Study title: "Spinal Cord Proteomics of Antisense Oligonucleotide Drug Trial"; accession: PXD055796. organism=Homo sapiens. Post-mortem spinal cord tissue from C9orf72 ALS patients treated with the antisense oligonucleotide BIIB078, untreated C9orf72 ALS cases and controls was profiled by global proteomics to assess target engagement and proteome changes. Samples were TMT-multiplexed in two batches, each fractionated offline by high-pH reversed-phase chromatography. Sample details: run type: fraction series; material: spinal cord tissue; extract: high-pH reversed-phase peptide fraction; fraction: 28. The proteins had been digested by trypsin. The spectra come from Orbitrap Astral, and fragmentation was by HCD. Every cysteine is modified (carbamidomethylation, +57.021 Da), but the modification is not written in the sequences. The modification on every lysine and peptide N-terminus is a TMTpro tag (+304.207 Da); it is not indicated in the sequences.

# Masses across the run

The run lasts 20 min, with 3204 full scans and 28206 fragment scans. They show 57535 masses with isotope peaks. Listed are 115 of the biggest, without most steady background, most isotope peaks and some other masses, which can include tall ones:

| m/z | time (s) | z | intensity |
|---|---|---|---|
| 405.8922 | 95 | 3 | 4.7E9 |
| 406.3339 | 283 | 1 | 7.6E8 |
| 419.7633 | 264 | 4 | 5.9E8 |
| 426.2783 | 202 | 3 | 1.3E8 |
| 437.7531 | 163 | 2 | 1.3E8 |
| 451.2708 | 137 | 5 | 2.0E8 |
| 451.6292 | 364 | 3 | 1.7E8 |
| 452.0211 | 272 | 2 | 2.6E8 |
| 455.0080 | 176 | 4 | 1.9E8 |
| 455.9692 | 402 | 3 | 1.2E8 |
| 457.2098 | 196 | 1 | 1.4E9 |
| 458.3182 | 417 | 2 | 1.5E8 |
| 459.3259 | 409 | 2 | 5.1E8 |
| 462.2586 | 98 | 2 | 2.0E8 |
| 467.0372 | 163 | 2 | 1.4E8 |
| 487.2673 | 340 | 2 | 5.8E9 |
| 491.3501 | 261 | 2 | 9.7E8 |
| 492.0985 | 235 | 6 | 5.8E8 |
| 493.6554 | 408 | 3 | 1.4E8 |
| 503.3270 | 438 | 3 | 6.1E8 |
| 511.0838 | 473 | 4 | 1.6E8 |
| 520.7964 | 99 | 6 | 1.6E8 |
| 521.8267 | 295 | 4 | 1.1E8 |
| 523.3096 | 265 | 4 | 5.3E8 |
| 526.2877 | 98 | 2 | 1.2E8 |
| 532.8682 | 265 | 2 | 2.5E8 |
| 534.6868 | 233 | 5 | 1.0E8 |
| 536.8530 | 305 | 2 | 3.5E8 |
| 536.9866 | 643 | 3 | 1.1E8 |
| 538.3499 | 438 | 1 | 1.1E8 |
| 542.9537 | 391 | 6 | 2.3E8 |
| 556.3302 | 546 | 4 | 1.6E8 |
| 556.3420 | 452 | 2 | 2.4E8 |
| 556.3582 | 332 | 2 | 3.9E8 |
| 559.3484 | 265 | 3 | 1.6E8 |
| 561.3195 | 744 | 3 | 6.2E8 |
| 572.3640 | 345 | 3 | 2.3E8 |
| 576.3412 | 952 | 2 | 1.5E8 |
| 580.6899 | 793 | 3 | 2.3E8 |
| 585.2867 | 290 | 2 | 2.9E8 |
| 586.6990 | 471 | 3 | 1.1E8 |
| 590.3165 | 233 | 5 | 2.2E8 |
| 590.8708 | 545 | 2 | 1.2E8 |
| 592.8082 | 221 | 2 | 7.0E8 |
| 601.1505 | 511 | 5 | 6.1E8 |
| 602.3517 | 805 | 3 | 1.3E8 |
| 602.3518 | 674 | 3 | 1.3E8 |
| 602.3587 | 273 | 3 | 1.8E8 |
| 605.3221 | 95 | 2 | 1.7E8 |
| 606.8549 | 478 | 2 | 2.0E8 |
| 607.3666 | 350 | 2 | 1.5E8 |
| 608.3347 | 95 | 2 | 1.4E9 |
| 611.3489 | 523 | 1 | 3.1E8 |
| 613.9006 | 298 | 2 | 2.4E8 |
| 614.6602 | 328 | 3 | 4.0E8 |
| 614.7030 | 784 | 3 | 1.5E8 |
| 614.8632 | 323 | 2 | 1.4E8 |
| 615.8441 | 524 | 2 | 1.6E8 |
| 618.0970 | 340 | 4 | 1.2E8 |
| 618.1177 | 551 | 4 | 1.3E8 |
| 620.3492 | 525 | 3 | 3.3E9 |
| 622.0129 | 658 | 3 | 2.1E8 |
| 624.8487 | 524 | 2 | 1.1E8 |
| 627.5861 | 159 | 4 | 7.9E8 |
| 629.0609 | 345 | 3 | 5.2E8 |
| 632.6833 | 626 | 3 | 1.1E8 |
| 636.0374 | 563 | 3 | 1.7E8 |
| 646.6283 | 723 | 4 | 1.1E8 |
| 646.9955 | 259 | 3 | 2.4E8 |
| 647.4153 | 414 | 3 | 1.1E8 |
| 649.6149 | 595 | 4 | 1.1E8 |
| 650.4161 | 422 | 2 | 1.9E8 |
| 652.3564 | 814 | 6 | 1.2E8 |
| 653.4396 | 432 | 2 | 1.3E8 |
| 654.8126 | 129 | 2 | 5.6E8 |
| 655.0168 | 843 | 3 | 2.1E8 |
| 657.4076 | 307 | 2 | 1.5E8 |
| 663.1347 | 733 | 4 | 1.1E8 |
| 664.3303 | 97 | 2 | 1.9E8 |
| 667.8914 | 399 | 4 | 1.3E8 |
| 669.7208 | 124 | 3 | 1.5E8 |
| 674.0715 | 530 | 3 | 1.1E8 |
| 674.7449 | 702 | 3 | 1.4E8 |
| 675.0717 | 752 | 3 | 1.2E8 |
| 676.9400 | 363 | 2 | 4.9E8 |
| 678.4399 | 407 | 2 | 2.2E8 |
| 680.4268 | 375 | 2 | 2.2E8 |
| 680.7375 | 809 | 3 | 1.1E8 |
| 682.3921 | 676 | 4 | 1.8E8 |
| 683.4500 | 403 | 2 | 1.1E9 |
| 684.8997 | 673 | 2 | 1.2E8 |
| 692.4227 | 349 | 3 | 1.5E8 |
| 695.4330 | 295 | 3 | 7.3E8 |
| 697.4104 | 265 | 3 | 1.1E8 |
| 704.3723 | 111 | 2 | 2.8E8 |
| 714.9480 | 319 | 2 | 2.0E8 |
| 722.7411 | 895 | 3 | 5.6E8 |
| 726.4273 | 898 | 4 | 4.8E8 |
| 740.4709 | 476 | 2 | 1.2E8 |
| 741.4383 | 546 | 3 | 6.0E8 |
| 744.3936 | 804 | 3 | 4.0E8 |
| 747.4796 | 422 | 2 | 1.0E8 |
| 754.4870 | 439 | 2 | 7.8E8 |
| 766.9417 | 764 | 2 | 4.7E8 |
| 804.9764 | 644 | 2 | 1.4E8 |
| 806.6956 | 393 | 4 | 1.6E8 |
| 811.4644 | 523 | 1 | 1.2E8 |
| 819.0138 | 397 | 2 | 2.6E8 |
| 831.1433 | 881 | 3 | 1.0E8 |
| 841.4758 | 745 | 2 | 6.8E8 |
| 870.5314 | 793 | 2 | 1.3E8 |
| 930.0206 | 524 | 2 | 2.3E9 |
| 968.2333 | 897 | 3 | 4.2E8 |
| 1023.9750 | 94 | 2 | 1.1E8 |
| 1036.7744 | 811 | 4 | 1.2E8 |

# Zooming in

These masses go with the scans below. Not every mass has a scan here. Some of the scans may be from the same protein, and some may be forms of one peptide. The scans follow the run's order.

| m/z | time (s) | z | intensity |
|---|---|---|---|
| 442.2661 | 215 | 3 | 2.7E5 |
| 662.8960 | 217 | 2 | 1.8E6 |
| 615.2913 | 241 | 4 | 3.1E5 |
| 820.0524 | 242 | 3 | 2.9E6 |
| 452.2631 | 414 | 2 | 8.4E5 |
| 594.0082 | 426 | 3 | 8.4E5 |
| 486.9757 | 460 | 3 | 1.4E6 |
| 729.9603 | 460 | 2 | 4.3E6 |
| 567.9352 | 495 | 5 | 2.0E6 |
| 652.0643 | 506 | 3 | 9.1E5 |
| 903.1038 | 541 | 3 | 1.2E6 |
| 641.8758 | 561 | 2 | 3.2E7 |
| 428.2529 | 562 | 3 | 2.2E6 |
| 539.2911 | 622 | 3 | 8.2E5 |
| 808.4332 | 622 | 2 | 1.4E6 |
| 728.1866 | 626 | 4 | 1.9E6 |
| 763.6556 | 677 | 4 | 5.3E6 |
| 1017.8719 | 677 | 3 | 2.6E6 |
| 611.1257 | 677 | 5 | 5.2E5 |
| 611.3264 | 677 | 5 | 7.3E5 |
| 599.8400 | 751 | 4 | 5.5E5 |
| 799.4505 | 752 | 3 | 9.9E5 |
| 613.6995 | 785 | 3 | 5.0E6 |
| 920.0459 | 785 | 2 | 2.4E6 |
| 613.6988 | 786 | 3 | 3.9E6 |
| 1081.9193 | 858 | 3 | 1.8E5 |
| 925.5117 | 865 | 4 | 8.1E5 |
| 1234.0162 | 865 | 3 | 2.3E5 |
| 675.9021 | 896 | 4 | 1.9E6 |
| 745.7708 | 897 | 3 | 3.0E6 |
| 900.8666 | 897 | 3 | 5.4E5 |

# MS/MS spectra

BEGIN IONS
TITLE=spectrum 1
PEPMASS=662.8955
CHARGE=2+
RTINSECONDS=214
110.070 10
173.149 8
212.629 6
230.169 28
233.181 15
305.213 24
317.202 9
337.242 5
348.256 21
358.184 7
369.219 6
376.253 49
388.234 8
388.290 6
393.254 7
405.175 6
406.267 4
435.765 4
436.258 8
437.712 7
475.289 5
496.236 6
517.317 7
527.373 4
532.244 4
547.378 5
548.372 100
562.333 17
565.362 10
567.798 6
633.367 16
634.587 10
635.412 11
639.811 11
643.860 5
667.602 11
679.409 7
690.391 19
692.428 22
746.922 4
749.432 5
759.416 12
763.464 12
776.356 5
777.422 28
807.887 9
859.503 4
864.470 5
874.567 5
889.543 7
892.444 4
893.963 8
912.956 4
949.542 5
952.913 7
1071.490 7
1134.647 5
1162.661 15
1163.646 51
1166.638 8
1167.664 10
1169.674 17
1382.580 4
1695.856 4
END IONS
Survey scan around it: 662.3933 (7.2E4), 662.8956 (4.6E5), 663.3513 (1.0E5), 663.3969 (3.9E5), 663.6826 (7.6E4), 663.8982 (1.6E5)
Assignments:
* 548.37 = y2 +PK
* 635.41 = y3 +S
* 692.43 = y4 +G
* 763.46 = y5 +A
* 949.54 = y6 +W
* 376.25 = b1 +A
* 562.33 = b2 +W
* 633.37 = b3 +A
* 690.39 = b4 +G
* 777.42 = b5 +S
* 759.42 = b5-H2O
* 348.26 = a1
* 749.43 = a5
* 305.21 = whole tag
Ranking:
1) AWAGSPK (confidence 99%)

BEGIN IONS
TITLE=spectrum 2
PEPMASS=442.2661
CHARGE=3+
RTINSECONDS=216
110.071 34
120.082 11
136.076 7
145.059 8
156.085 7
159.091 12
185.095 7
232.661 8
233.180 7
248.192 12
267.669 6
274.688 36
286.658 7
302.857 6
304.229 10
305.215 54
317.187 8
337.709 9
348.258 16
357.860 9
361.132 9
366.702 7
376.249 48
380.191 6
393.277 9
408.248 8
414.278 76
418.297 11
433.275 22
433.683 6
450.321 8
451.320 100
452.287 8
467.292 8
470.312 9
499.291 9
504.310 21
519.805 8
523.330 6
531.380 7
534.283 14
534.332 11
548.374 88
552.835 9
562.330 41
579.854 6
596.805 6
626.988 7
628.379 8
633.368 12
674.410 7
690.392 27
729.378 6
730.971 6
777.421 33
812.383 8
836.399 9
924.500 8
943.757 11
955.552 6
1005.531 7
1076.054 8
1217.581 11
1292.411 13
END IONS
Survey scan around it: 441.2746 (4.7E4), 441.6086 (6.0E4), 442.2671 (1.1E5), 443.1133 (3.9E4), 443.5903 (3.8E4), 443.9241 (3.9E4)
Same neutral mass as scan 1, at another charge and at about the same time. Recurring here: scan 1's b1, b2, b3, b4, b5 and y2.
Assignments:
* 451.32 = y1 +K
* 548.37 = y2 +P
* 274.69 = y2²⁺
* 317.19 = y6³⁺
* 376.25 = b1 +A
* 562.33 = b2 +W
* 633.37 = b3 +A
* 690.39 = b4 +G
* 777.42 = b5 +S
* 674.41 = y4-H2O
* 337.71 = y4-H2O²⁺
* 348.26 = a1
* 534.33 = a2
* 145.06 = int GS
* 159.09 = immonium W
* 305.22 = whole tag
Ranking:
1) AWAGSPK (confidence 99%)

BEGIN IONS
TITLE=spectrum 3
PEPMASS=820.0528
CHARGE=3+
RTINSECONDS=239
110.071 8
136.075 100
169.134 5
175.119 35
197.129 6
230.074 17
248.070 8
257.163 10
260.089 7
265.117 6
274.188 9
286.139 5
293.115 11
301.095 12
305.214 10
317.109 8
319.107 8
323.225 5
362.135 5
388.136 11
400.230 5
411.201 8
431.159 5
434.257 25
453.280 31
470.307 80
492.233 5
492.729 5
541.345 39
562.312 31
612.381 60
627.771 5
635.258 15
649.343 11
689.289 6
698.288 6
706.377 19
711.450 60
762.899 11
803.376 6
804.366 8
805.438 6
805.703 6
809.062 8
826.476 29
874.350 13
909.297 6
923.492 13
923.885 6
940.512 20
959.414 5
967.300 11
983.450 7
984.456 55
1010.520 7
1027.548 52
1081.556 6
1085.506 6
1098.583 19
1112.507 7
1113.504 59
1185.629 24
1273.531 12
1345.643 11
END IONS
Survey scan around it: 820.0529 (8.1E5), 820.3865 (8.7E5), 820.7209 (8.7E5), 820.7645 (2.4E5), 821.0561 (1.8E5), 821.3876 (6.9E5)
Assignments:
* 175.12 = y1 +R
* 274.19 = y2 +V
* 470.31 = y4 +PV
* 541.35 = y5 +A
* 612.38 = y6 +A
* 711.45 = y7 +V
* 826.48 = y8 +D
* 940.51 = y9 +N
* 1027.55 = y10 +S
* 1098.58 = y11 +A
* 1185.63 = y12 +S
* 1345.64 = y13 +C
* 434.26 = b1 +E
* 562.31 = b2 +Q
* 649.34 = b3 +S
* 706.38 = b4 +G
* 984.46 = b6 +DY
* 1113.50 = b7 +E
* 1273.53 = b8 +C
* 257.16 = y2-NH3
* 453.28 = y4-NH3
* 923.49 = y9-NH3
* 1010.52 = y10-NH3
* 1081.56 = y11-NH3
* 803.38 = b5-H2O
* 804.37 = b5-NH3
* 1085.51 = a7
* 169.13 = int PV-CO
* 197.13 = int PV
* 230.07 = int ND
* 248.07 = int CS
* 260.09 = int SGD
* 265.12 = int YE-CO
* 286.14 = int DVA
* 293.12 = int YE
* 301.10 = int CSA-H2O
* 317.11 = int SND
* 319.11 = int CSA
* 136.08 = immonium Y
* 305.21 = whole tag
Ranking:
1) EQSGDYECSASNDVAAPVVR (confidence 99%)

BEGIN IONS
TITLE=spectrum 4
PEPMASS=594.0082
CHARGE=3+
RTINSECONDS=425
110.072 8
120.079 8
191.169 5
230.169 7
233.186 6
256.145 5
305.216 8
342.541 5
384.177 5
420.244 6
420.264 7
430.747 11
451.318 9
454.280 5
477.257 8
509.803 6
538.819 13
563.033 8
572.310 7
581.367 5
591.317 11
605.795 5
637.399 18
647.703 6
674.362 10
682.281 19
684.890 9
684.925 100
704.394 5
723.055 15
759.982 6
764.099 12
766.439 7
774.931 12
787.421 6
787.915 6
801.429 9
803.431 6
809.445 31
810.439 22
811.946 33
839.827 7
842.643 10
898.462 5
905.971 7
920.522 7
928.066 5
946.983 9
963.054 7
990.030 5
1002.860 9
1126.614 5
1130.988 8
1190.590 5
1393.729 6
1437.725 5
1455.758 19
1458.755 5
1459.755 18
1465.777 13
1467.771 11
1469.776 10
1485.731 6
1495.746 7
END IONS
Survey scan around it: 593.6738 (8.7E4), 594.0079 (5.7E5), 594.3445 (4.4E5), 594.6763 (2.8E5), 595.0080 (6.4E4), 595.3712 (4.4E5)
Assignments:
* 451.32 = y1 +K
* 637.40 = y2 +W
* 920.52 = y4 +PW
* 538.82 = y5²⁺ +R
* 420.24 = b1 +D
* 477.26 = b2 +G
* 591.32 = b3 +N
* 704.39 = b4 +L
* 430.75 = b5²⁺ +R
* 572.31 = b7²⁺ +PW
* 1126.61 = b7-NH3
* 305.22 = whole tag
Ranking:
1) DGNLRPWWK (confidence 90%)

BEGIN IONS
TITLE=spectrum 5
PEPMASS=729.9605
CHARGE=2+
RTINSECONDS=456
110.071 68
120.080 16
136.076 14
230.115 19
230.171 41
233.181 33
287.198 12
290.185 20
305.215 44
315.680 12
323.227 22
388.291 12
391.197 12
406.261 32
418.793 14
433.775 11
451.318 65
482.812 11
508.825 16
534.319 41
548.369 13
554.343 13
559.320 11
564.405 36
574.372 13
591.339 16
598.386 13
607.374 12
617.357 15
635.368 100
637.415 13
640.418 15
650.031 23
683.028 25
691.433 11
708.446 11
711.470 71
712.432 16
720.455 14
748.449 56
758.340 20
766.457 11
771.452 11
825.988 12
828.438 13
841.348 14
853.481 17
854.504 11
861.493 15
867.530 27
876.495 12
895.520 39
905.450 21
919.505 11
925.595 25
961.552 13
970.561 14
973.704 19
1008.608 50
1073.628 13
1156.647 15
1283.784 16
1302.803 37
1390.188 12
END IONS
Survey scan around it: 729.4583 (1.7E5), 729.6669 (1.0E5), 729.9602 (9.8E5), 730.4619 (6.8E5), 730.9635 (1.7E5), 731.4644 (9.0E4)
Assignments:
* 451.32 = y1 +K
* 564.41 = y2 +L
* 711.47 = y3 +F
* 925.60 = y5 +TI
* 406.26 = b1 +T
* 534.32 = b2 +Q
* 635.37 = b3 +T
* 748.45 = b4 +I
* 895.52 = b5 +F
* 1008.61 = b6 +L
* 617.36 = b3-H2O
* 607.37 = a3
* 720.46 = a4
* 120.08 = immonium F
* 305.22 = whole tag
Ranking:
1) TQTIFLK (confidence 99%)

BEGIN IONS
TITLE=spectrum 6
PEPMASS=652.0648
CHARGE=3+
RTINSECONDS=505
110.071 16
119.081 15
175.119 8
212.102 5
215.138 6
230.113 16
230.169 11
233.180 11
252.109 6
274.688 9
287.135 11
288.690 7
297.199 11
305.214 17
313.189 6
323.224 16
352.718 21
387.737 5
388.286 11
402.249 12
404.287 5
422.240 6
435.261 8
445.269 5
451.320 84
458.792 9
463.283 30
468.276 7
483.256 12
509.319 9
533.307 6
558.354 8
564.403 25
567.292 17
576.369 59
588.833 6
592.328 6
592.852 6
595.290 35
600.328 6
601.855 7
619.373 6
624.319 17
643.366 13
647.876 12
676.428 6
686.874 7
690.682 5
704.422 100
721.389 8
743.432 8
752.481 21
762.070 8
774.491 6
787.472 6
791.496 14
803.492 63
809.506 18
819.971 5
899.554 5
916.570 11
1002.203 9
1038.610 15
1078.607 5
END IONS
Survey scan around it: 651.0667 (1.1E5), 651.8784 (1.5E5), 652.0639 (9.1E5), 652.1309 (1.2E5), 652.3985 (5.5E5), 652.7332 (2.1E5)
Assignments:
* 451.32 = y1 +K
* 564.40 = y2 +L
* 752.48 = y4 +TS
* 809.51 = y5 +G
* 1038.61 = y7 +TQ
* 463.28 = b2 +GT
* 576.37 = b3 +I
* 704.42 = b4 +Q
* 803.49 = b5 +V
* 916.57 = b6 +I
* 791.50 = y5-H2O
* 445.27 = b2-H2O
* 558.35 = b3-H2O
* 899.55 = b6-NH3
* 676.43 = a4
* 212.10 = int TQ-H2O
* 215.14 = int TI
* 230.11 = int TQ
* 287.14 = int TQG
* 305.21 = whole tag
Ranking:
1) GTIQVITQGTSLK (confidence 99%)

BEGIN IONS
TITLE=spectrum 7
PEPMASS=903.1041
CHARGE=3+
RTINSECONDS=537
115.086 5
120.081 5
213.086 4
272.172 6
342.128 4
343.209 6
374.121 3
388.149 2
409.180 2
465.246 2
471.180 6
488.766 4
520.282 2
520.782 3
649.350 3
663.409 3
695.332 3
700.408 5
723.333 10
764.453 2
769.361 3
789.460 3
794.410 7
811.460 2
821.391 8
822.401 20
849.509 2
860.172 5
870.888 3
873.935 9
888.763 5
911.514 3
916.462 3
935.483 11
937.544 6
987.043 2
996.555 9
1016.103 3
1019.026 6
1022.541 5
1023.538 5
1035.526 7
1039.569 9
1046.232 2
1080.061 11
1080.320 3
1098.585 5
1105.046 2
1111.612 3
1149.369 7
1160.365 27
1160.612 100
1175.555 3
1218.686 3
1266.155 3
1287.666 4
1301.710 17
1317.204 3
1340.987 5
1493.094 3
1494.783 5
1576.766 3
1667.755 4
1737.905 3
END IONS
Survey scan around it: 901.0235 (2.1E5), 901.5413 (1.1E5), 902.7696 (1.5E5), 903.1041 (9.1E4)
Assignments:
* 272.17 = y2 +PR
* 343.21 = y3 +A
* 1039.57 = y9
* 520.28 = y9²⁺
* 465.25 = b1 +C
* 723.33 = b3 +EE
* 822.40 = b4 +V
* 935.48 = b5 +I
* 1667.76 = b11
* 1022.54 = y9-NH3
* 695.33 = a3
* 794.41 = a4
* 120.08 = immonium F
* 520.78 = y9²⁺ 13C
* 1023.54 = y9-NH3 13C
Ranking:
1) CEEVIPDEEFDPQN[Deamidated]SRLAPR with an M+1 precursor (confidence 40%)
2) CEEVIPDEEFDPQ[Deamidated]NSRLAPR with an M+1 precursor (confidence 25%)
3) another sequence or form (confidence 35%)

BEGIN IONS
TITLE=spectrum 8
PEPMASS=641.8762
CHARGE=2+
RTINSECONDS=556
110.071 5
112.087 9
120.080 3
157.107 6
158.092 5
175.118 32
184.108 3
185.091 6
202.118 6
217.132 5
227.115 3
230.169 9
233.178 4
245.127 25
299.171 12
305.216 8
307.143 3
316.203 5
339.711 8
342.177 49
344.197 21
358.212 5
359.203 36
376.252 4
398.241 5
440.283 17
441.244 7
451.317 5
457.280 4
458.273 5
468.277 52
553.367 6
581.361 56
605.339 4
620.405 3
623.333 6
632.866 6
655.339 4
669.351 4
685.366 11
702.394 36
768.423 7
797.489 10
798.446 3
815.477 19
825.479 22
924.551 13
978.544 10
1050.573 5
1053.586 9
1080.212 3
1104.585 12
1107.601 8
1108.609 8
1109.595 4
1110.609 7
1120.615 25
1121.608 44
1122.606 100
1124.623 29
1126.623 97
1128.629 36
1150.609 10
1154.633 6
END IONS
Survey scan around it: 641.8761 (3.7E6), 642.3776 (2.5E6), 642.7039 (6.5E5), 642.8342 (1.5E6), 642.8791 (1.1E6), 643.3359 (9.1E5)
Assignments:
* 175.12 = y1 +R
* 359.20 = y3 +PS
* 458.27 = y4 +V
* 605.34 = y5 +F
* 702.39 = y6 +P
* 815.48 = y7 +L
* 468.28 = b1 +Y
* 581.36 = b2 +L
* 825.48 = b4 +PF
* 924.55 = b5 +V
* 157.11 = y1-H2O
* 158.09 = y1-NH3
* 245.13 = y2-NH3
* 342.18 = y3-NH3
* 441.24 = y4-NH3
* 685.37 = y6-NH3
* 798.45 = y7-NH3
* 440.28 = a1
* 553.37 = a2
* 797.49 = a4
* 632.87 = precursor-H2O²⁺
* 185.09 = int PS
* 344.20 = int PFV
* 358.21 = int LPF
* 457.28 = int LPFV
* 112.09 = immonium R-NH3
* 120.08 = immonium F
* 305.22 = whole tag
Ranking:
1) YLPFVPSR (confidence 99%)

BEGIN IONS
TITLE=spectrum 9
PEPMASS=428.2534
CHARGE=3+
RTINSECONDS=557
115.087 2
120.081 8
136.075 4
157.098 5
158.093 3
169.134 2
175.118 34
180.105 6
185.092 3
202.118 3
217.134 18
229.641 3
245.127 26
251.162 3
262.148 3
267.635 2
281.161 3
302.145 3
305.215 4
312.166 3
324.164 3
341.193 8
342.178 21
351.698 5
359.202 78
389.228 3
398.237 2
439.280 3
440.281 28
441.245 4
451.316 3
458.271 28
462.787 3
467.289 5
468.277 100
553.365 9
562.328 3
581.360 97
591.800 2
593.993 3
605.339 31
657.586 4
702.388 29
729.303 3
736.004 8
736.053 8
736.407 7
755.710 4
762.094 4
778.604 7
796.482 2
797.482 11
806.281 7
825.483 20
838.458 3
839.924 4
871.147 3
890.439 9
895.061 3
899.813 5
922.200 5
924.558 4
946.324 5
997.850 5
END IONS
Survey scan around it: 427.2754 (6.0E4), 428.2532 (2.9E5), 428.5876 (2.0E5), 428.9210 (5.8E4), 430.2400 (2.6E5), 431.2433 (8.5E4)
Same neutral mass as scan 8, at another charge and at about the same time. Recurring here: scan 8's b2, b4, b5, y1, y3, y4, y5 and y6.
Assignments:
* 175.12 = y1 +R
* 262.15 = y2 +S
* 359.20 = y3 +P
* 180.11 = y3²⁺
* 458.27 = y4 +V
* 229.64 = y4²⁺
* 605.34 = y5 +F
* 702.39 = y6 +P
* 351.70 = y6²⁺
* 468.28 = b1 +Y
* 581.36 = b2 +L
* 825.48 = b4 +PF
* 924.56 = b5 +V
* 158.09 = y1-NH3
* 245.13 = y2-NH3
* 341.19 = y3-H2O
* 342.18 = y3-NH3
* 441.25 = y4-NH3
* 440.28 = a1
* 553.37 = a2
* 797.48 = a4
* 157.10 = int PS-CO
* 185.09 = int PS
* 120.08 = immonium F
* 136.08 = immonium Y
* 305.22 = whole tag
Ranking:
1) YLPFVPSR (confidence 99%)

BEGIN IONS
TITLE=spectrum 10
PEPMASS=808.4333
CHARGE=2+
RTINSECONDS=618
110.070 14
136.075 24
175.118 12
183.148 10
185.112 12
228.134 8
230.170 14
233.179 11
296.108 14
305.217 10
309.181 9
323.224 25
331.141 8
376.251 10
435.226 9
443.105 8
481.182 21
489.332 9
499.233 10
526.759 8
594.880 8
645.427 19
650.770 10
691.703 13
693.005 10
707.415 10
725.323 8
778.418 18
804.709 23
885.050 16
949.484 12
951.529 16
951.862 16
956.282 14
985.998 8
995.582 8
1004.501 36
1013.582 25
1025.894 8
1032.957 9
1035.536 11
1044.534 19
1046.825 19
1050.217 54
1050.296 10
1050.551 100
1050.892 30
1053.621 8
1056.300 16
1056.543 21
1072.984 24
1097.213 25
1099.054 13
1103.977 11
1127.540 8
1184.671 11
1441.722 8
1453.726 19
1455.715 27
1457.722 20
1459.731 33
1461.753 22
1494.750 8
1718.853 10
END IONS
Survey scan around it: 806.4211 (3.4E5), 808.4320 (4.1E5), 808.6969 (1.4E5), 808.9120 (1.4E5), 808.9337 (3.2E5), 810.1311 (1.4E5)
Assignments:
* 175.12 = y1 +R
* 1127.54 = y9
* 376.25 = b1 +A
* 489.33 = b2 +I
* 707.42 = b4 +SM
* 1441.72 = b10
* 481.18 = y3-NH3
* 136.08 = immonium Y
Ranking:
1) AISMLQGLCYR (confidence 90%)

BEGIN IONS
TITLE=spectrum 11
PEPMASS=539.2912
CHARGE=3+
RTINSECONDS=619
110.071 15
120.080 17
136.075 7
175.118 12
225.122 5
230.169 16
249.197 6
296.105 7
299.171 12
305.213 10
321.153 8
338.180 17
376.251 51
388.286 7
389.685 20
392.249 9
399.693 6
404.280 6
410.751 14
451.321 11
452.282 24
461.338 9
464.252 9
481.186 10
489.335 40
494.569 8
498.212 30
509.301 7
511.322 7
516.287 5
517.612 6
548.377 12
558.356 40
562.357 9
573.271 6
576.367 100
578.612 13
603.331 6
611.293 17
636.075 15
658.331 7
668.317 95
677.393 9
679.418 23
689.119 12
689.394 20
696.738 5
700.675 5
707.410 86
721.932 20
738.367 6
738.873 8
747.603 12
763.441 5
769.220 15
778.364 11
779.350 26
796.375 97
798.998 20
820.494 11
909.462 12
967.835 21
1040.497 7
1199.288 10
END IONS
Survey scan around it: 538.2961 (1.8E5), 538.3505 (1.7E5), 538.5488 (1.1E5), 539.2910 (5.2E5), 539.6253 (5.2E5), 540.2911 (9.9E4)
The same neutral mass as scan 10, at another charge and at about the same time. Recurring here: that scan's b1, b2, b4 and y1.
Assignments:
* 175.12 = y1 +R
* 338.18 = y2 +Y
* 498.21 = y3 +C
* 611.29 = y4 +L
* 668.32 = y5 +G
* 796.38 = y6 +Q
* 909.46 = y7 +L
* 1040.50 = y8 +M
* 376.25 = b1 +A
* 489.34 = b2 +I
* 576.37 = b3 +S
* 707.41 = b4 +M
* 820.49 = b5 +L
* 321.15 = y2-NH3
* 481.19 = y3-NH3
* 779.35 = y6-NH3
* 558.36 = b3-H2O
* 689.39 = b4-H2O
* 461.34 = a2
* 548.38 = a3
* 299.17 = int LQG
* 136.08 = immonium Y
* 305.21 = whole tag
Ranking:
1) AISMLQGLCYR (confidence 99%)

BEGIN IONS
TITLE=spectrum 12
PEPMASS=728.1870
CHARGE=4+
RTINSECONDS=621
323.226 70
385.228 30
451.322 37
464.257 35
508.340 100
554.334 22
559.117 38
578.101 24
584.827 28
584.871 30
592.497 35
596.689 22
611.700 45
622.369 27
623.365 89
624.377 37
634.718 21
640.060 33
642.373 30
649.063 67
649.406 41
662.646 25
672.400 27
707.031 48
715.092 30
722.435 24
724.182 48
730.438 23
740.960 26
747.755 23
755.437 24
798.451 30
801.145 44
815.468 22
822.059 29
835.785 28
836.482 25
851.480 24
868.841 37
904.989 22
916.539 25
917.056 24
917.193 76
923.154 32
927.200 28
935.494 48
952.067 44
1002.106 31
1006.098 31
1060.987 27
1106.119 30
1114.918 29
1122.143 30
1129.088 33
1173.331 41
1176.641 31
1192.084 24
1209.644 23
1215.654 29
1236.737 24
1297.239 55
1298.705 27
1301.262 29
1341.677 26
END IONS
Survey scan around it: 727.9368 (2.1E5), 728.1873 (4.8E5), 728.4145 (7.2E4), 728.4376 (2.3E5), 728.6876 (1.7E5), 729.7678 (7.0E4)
Assignments: -
Ranking: no confident match

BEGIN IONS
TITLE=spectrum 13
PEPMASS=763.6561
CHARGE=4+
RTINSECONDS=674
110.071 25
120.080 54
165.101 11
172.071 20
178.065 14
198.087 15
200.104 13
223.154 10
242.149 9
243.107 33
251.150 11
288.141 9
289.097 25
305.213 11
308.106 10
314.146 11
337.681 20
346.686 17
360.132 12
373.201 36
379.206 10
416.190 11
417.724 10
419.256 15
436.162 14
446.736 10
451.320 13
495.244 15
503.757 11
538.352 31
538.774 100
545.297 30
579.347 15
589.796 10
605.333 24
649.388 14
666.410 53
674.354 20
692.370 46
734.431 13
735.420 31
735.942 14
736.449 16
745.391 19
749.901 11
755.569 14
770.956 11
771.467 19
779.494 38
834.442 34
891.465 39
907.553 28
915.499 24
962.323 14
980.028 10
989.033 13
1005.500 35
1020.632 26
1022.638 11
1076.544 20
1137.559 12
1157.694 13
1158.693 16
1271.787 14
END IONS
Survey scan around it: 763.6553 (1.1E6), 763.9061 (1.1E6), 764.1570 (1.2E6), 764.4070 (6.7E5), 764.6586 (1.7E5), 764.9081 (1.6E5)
Assignments:
* 451.32 = y1 +K
* 538.35 = y2 +S
* 666.41 = y3 +Q
* 779.49 = y4 +L
* 907.55 = y5 +Q
* 1020.63 = y6 +L
* 1157.69 = y7 +H
* 579.35 = y7²⁺
* 770.96 = y11²⁺
* 419.26 = b1 +N
* 605.33 = b2 +W
* 692.37 = b3 +S
* 834.44 = b5 +AA
* 891.47 = b6 +G
* 1005.50 = b7 +N
* 1076.54 = b8 +A
* 649.39 = y3-NH3
* 980.03 = y14-NH3²⁺
* 674.35 = b3-H2O
* 745.39 = b4-H2O
* 172.07 = int GN
* 200.10 = int QA
* 223.15 = int LH-CO
* 242.15 = int QL
* 243.11 = int AGN
* 251.15 = int LH
* 289.10 = int CQ
* 308.11 = int FC
* 314.15 = int AAGN
* 360.13 = int CQA
* 379.21 = int QLH
* 416.19 = int WSAA
* 436.16 = int FCQ
* 110.07 = immonium H
* 120.08 = immonium F
* 305.21 = whole tag
* 1158.69 = y7 13C
Ranking:
1) NWSAAGNAFCQAAQLHLQLQSK (confidence 99%)

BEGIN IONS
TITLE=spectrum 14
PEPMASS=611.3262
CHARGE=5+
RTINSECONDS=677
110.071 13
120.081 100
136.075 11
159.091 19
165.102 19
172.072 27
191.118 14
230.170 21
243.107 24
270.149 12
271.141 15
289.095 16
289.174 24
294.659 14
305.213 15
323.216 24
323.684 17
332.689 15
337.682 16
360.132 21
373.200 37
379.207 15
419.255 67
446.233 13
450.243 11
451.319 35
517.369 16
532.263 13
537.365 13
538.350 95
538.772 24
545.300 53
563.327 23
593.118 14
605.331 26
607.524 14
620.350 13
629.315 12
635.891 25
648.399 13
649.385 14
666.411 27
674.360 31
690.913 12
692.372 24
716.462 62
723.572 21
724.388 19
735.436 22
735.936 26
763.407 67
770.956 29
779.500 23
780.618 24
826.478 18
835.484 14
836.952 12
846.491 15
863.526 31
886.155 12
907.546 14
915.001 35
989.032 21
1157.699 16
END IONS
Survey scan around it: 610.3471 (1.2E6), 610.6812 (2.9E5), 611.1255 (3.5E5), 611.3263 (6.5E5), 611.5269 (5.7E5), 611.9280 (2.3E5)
Assignments:
* 451.32 = y1 +K
* 538.35 = y2 +S
* 666.41 = y3 +Q
* 779.50 = y4 +L
* 907.55 = y5 +Q
* 1157.70 = y7 +HL
* 635.89 = y8²⁺ +L
* 735.44 = y10²⁺ +AQ
* 770.96 = y11²⁺ +A
* 915.00 = y13²⁺ +CQ
* 419.26 = b1 +N
* 605.33 = b2 +W
* 692.37 = b3 +S
* 763.41 = b4 +A
* 648.40 = y3-H2O
* 649.39 = y3-NH3
* 690.91 = y9-H2O²⁺
* 826.48 = y12-NH3²⁺
* 674.36 = b3-H2O
* 607.52 = precursor-H2O⁵⁺
* 172.07 = int GN
* 243.11 = int AGN
* 271.14 = int QAA
* 289.10 = int CQ
* 360.13 = int CQA
* 379.21 = int QLH
* 450.24 = int AQLH
* 110.07 = immonium H
* 120.08 = immonium F
* 159.09 = immonium W
* 305.21 = whole tag
* 735.94 = y10²⁺ 13C
Ranking:
1) NWSAAGNAFCQAAQLHLQLQSK with an M+1 precursor (confidence 99%)

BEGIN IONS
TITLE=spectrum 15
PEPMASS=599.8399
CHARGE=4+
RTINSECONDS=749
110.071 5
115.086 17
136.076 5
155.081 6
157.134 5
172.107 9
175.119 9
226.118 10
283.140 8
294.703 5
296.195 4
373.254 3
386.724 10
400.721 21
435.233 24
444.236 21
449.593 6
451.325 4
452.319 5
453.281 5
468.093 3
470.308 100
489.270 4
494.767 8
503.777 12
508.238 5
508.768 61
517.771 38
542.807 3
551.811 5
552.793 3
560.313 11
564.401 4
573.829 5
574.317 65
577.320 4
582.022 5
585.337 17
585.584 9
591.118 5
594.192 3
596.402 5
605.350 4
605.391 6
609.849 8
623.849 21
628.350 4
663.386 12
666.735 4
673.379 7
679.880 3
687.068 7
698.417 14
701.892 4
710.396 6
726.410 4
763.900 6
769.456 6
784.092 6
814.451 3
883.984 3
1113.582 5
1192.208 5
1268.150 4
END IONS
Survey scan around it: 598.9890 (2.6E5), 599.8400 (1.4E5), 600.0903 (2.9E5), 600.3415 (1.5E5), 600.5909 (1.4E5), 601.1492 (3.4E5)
Assignments:
* 175.12 = y1 +R
* 373.25 = y3 +VV
* 470.31 = y4 +P
* 585.34 = y5 +D
* 698.42 = y6 +L
* 769.46 = y7 +A
* 663.39 = b4
* 400.72 = b5²⁺ +H
* 444.24 = b6²⁺ +S
* 517.77 = b7²⁺ +F
* 574.32 = b8²⁺ +L
* 623.85 = b9²⁺ +V
* 673.38 = b10²⁺ +V
* 701.89 = b11²⁺ +G
* 814.45 = b13²⁺ +PQ
* 453.28 = y4-NH3
* 489.27 = y9-NH3²⁺
* 435.23 = b6-H2O²⁺
* 508.77 = b7-H2O²⁺
* 155.08 = int GP
* 226.12 = int PQ
* 283.14 = int GPQ
* 296.20 = int PVV
* 110.07 = immonium H
Ranking:
1) AVGMHSFLVVGPQALDPVVR (confidence 99%)

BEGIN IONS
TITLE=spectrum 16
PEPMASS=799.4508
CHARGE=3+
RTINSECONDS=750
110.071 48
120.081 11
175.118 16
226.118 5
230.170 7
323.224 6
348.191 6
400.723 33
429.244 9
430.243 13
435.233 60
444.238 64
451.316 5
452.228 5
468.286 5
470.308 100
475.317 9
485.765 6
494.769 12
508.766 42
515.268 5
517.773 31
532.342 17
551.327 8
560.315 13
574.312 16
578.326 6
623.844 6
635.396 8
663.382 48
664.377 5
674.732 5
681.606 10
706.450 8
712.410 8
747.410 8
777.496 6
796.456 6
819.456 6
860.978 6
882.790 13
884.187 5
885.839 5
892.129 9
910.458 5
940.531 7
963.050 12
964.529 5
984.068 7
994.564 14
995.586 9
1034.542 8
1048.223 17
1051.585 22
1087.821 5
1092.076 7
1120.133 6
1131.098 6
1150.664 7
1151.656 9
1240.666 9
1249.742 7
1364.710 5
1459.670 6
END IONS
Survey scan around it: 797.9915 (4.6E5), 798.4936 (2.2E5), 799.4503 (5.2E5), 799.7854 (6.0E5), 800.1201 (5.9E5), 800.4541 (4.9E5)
The same neutral mass as scan 15, in a different charge state and at about the same time. Shared peaks include scan 15's b4, b5²⁺, b6²⁺, b7²⁺, b8²⁺, b9²⁺, y1 and y4.
Assignments:
* 175.12 = y1 +R
* 470.31 = y4 +PVV
* 994.56 = y9
* 1051.59 = y10 +G
* 1150.66 = y11 +V
* 1249.74 = y12 +V
* 475.32 = b2 +AV
* 532.34 = b3 +G
* 663.38 = b4 +M
* 400.72 = b5²⁺ +H
* 444.24 = b6²⁺ +S
* 1034.54 = b7 +F
* 517.77 = b7²⁺
* 574.31 = b8²⁺ +L
* 623.84 = b9²⁺ +V
* 435.23 = b6-H2O²⁺
* 508.77 = b7-H2O²⁺
* 664.38 = b10-H2O²⁺
* 226.12 = int PQ
* 348.19 = int SFL
* 110.07 = immonium H
* 120.08 = immonium F
Ranking:
1) AVGMHSFLVVGPQALDPVVR (confidence 99%)

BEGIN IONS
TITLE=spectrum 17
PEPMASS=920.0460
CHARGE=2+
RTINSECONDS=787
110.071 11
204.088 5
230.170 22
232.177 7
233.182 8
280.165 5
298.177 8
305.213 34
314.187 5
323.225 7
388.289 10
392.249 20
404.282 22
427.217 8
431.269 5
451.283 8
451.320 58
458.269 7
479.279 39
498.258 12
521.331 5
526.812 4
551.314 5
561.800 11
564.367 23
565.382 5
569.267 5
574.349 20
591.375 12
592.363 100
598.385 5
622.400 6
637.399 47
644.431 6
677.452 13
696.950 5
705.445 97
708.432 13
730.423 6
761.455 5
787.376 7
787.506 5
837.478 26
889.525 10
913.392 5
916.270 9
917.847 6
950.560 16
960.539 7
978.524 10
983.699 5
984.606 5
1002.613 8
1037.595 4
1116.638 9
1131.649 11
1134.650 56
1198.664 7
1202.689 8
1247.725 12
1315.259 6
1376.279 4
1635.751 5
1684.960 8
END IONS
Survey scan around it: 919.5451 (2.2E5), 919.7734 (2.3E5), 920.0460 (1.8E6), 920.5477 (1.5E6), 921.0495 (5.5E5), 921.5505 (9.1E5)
Assignments:
* 451.32 = y1 +K
* 637.40 = y2 +W
* 708.43 = y3 +A
* 837.48 = y4 +E
* 950.56 = y5 +L
* 1037.60 = y6 +S
* 1134.65 = y7 +P
* 1247.73 = y8 +L
* 392.25 = b1 +S
* 479.28 = b2 +S
* 592.36 = b3 +L
* 705.45 = b4 +L
* 889.53 = b6 +PS
* 1002.61 = b7 +L
* 1131.65 = b8 +E
* 1202.69 = b9 +A
* 1116.64 = y7-H2O
* 574.35 = b3-H2O
* 984.61 = b7-H2O
* 451.28 = a2
* 564.37 = a3
* 677.45 = a4
* 280.17 = int LPS-H2O
* 298.18 = int LPS
* 427.22 = int PSLE
* 498.26 = int PSLEA
* 305.21 = whole tag
Ranking:
1) SSLLPSLEAWK (confidence 99%)

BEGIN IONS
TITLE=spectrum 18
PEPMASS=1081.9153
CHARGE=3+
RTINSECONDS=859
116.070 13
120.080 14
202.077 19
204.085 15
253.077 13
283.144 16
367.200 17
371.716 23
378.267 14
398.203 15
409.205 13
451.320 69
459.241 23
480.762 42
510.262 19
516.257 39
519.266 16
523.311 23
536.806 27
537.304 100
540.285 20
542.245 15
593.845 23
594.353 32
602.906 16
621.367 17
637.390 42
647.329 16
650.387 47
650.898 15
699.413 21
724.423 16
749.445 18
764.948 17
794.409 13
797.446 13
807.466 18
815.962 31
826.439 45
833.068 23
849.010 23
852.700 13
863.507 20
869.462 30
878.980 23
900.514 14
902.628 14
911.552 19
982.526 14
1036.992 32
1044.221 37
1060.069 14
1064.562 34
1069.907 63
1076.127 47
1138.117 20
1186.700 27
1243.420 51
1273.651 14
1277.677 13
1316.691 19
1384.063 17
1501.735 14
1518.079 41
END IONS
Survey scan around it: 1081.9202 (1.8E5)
Assignments:
* 451.32 = y1 +K
* 637.39 = y3 +GE
* 724.42 = y4 +S
* 982.53 = y7 +SGN
* 1501.74 = y11
* 699.41 = b4
* 480.76 = b6²⁺ +FN
* 537.30 = b7²⁺ +I
* 1186.70 = b8 +I
* 593.85 = b8²⁺
* 650.39 = b9²⁺ +I
* 764.95 = b11²⁺ +TQ
* 863.51 = b13-NH3²⁺
* 120.08 = immonium F
Ranking:
1) SHAVFNIIITQTLYDLQSGNSGEK (confidence 90%)

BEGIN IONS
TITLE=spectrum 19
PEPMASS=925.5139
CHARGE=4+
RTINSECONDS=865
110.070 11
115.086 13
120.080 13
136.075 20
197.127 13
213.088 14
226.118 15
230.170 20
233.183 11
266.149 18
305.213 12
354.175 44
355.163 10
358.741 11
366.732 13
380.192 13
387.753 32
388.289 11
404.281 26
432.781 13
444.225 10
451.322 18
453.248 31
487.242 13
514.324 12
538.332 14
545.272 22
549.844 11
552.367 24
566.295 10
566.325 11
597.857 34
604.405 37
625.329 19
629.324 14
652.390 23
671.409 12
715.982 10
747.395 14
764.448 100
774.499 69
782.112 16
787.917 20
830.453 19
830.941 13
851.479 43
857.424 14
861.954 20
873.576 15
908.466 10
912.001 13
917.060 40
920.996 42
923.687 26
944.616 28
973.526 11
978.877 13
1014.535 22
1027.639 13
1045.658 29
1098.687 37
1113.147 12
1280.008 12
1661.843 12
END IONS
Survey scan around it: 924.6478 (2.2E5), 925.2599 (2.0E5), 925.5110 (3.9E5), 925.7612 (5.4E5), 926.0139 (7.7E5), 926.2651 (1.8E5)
Assignments:
* 451.32 = y1 +K
* 552.37 = y2 +T
* 764.45 = y4 +PD
* 851.48 = y5 +S
* 1014.54 = y6 +Y
* 908.47 = y14²⁺
* 404.28 = b1 +V
* 604.41 = b3 +TV
* 774.50 = b5 +LG
* 873.58 = b6 +V
* 944.62 = b7 +A
* 1045.66 = b8 +T
* 1027.64 = b8-H2O
* 1098.69 = b9-H2O
* 921.00 = precursor-NH3⁴⁺
* 197.13 = int VP
* 213.09 = int PD
* 226.12 = int PQ
* 354.18 = int PQQ
* 453.25 = int PQQV
* 545.27 = int PVSNF
* 120.08 = immonium F
* 136.08 = immonium Y
* 305.21 = whole tag
Ranking:
1) VTVLGVATAPQQVLSNGVPVSNFTYSPDTK with an M+1 precursor (confidence 85%)
2) another sequence or form (confidence 15%)

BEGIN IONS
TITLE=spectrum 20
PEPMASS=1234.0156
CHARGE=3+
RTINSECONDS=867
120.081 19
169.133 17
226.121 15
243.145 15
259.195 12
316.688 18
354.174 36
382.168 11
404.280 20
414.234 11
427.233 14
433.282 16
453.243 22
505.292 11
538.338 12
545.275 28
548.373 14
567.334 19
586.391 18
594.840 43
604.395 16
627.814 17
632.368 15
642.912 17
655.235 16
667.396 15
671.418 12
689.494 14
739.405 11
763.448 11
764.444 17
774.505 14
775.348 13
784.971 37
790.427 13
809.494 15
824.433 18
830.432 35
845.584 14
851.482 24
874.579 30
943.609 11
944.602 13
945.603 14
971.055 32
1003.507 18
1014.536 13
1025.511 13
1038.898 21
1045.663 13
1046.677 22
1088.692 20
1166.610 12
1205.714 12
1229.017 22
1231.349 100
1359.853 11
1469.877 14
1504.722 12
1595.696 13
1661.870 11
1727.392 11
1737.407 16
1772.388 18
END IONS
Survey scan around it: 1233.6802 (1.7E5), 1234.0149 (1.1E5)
Assignments:
* 667.40 = y3 +DTK
* 764.44 = y4 +P
* 851.48 = y5 +S
* 1014.54 = y6 +Y
* 830.43 = y12²⁺
* 404.28 = b1 +V
* 604.40 = b3 +TV
* 774.51 = b5 +LG
* 944.60 = b7 +VA
* 1045.66 = b8 +T
* 1469.88 = b12
* 586.39 = b3-H2O
* 120.08 = immonium F
* 945.60 = b7 13C
Ranking:
1) VTVLGVATAPQQVLSNGVPVSNFTYSPDTK with an M+2 precursor (confidence 80%)
2) VTVLGVATAPQQVLSN[Deamidated]GVPVSNFTYSPDTK with an M+1 precursor (confidence 10%)

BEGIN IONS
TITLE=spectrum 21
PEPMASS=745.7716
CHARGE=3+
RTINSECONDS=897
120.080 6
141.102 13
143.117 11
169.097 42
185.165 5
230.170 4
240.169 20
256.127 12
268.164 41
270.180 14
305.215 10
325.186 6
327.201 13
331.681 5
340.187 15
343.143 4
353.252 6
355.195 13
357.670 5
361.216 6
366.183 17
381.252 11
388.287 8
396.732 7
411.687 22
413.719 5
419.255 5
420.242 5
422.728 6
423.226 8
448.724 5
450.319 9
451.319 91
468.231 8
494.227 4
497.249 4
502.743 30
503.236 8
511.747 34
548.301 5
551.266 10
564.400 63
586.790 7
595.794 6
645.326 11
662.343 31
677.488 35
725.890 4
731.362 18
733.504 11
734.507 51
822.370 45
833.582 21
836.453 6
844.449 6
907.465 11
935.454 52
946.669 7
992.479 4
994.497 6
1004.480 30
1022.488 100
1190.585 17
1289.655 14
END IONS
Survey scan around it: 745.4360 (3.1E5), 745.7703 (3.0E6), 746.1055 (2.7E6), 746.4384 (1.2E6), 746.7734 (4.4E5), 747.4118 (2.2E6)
Assignments:
* 451.32 = y1 +K
* 564.40 = y2 +L
* 677.49 = y3 +L
* 734.51 = y4 +G
* 833.58 = y5 +V
* 946.67 = y6 +I
* 420.24 = b1 +N[Deamidated]
* 548.30 = b3 +AG
* 662.34 = b4 +N
* 822.37 = b5 +C
* 935.45 = b6 +L
* 1022.49 = b7 +S
* 1190.59 = b9 +PA
* 1289.66 = b10 +V
* 645.33 = b4-NH3
* 1004.48 = b7-H2O
* 907.47 = a6
* 994.50 = a7
* 141.10 = int PA-CO
* 169.10 = int PA
* 256.13 = int SPA
* 268.16 = int PAV
* 270.18 = int IVG
* 355.20 = int SPAV
* 381.25 = int PAVI
* 305.22 = whole tag
Ranking:
1) N[Deamidated]AGNCLSPAVIVGLLK (confidence 95%)

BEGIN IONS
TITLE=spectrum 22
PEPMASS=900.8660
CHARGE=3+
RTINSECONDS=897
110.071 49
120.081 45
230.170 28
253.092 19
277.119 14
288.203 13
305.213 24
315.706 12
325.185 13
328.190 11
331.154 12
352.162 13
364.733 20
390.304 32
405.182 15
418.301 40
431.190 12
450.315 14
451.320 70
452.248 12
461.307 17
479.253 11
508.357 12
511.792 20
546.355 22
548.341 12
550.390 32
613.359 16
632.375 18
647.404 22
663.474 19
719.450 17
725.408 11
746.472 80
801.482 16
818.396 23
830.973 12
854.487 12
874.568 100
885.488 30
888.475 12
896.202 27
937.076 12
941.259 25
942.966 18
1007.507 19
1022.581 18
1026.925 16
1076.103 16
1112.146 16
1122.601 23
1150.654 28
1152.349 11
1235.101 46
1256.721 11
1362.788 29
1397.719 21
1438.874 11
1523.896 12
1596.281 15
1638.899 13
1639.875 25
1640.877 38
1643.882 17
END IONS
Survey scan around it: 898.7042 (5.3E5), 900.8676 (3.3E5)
Assignments:
* 451.32 = y1 +K
* 550.39 = y2 +V
* 663.47 = y3 +I
* 874.57 = y5 +PN
* 613.36 = y8²⁺ +VDH
* 719.45 = y10²⁺ +VL
* 418.30 = b1 +I
* 546.36 = b2 +Q
* 647.40 = b3 +T
* 746.47 = b4 +V
* 1022.58 = b6 +FE
* 1150.65 = b7 +Q
* 1362.79 = b9 +LV
* 1076.10 = b16²⁺
* 390.30 = a1
* 253.09 = int DH
* 277.12 = int FE
* 325.19 = int PNI
* 352.16 = int VDH
* 110.07 = immonium H
* 120.08 = immonium F
* 305.21 = whole tag
Ranking:
1) IQTVFEQLVLVDHPNIVK (confidence 99%)

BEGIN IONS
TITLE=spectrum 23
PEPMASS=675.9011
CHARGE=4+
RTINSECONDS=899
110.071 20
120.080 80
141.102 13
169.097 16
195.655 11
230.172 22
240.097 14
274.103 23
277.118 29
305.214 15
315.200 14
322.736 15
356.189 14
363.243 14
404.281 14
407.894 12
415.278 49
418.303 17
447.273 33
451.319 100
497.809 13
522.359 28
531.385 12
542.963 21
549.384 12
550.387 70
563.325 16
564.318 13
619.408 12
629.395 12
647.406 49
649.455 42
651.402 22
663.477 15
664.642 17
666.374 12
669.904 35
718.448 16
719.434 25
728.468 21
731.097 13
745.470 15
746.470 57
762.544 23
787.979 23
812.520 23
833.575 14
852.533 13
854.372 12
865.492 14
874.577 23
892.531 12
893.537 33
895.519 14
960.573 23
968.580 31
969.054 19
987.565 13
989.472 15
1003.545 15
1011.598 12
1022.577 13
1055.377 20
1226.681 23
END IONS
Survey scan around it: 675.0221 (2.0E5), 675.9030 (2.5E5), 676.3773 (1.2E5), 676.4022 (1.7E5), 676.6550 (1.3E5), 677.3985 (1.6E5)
Same neutral mass as scan 22, in a different charge state and at about the same time. Shared peaks include that scan's b3, b4, b6, y1, y2, y3, y5 and y10²⁺.
Assignments:
* 451.32 = y1 +K
* 550.39 = y2 +V
* 663.48 = y3 +I
* 874.58 = y5 +PN
* 669.90 = y9²⁺
* 719.43 = y10²⁺ +V
* 418.30 = b1 +I
* 647.41 = b3 +QT
* 746.47 = b4 +V
* 893.54 = b5 +F
* 1022.58 = b6 +E
* 497.81 = y6-NH3²⁺
* 895.52 = y13-H2O²⁺
* 969.05 = y14-H2O²⁺
* 629.40 = b3-H2O
* 728.47 = b4-H2O
* 619.41 = a3
* 277.12 = int FE
* 110.07 = immonium H
* 120.08 = immonium F
* 305.21 = whole tag
Ranking:
1) IQTVFEQLVLVDHPNIVK (confidence 99%)

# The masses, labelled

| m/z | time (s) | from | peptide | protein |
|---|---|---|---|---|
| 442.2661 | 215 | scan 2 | AWAGSPK | PHGDH |
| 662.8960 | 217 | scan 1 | AWAGSPK | PHGDH |
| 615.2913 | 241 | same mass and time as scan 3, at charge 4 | EQSGDYECSASNDVAAPVVR | NTM (or a close relative) |
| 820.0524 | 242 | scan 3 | EQSGDYECSASNDVAAPVVR | NTM (or a close relative) |
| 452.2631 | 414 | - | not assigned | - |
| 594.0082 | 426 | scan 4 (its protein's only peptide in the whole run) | DGNLRPWWK | ECE1 (rests on one peptide) |
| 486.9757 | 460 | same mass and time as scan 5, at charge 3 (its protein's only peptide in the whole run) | TQTIFLK | MYOF (rests on one peptide) |
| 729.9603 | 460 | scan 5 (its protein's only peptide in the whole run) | TQTIFLK | MYOF (rests on one peptide) |
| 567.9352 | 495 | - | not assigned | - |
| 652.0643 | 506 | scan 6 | GTIQVITQGTSLK | PHGDH |
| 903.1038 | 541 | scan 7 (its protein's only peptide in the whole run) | CEEVIPDEEFDPQN[Deamidated]SRLAPR with an M+1 precursor (only a guess) | LTBP2, if the peptide is right (rests on one peptide) |
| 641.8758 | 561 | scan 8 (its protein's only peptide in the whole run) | YLPFVPSR | FMOD (rests on one peptide) |
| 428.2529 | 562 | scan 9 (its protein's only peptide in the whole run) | YLPFVPSR | FMOD (rests on one peptide) |
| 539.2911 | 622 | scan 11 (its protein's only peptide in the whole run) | AISMLQGLCYR | LTBP2 (rests on one peptide) |
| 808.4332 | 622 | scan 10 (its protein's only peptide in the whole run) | AISMLQGLCYR | LTBP2 (rests on one peptide) |
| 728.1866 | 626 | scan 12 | not assigned | - |
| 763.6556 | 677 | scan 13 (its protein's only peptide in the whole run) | NWSAAGNAFCQAAQLHLQLQSK | NAPA (rests on one peptide) |
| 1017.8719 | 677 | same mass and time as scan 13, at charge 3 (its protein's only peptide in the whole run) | NWSAAGNAFCQAAQLHLQLQSK | NAPA (rests on one peptide) |
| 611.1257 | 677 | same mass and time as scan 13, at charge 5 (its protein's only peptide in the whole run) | NWSAAGNAFCQAAQLHLQLQSK | NAPA (rests on one peptide) |
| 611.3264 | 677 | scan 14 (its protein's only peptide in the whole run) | NWSAAGNAFCQAAQLHLQLQSK with an M+1 precursor | NAPA (rests on one peptide) |
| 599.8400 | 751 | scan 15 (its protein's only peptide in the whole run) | AVGMHSFLVVGPQALDPVVR | HDHD3 (rests on one peptide) |
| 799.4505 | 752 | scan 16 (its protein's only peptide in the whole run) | AVGMHSFLVVGPQALDPVVR | HDHD3 (rests on one peptide) |
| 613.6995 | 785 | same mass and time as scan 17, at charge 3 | SSLLPSLEAWK | PHGDH |
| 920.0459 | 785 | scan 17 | SSLLPSLEAWK | PHGDH |
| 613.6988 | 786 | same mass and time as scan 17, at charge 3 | SSLLPSLEAWK | PHGDH |
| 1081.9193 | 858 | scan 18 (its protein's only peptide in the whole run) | SHAVFNIIITQTLYDLQSGNSGEK | KIF13A (rests on one peptide) |
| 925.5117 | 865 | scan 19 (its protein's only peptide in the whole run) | VTVLGVATAPQQVLSNGVPVSNFTYSPDTK with an M+1 precursor | GAA (rests on one peptide) |
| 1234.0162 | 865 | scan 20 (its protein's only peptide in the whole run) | VTVLGVATAPQQVLSNGVPVSNFTYSPDTK with an M+2 precursor (uncertain) | GAA (rests on one peptide) |
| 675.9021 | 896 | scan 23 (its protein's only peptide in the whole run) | IQTVFEQLVLVDHPNIVK | NRBP2 (rests on one peptide) |
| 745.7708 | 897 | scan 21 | N[Deamidated]AGNCLSPAVIVGLLK | PHGDH |
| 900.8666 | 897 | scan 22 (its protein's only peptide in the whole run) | IQTVFEQLVLVDHPNIVK | NRBP2 (rests on one peptide) |

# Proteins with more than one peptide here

- Scans 1, 2, 6, 17 and 21: 4 peptides of D-3-phosphoglycerate dehydrogenase (PHGDH, O43175). These scans cover residues 345-380 and 512-522 of its 533 residues.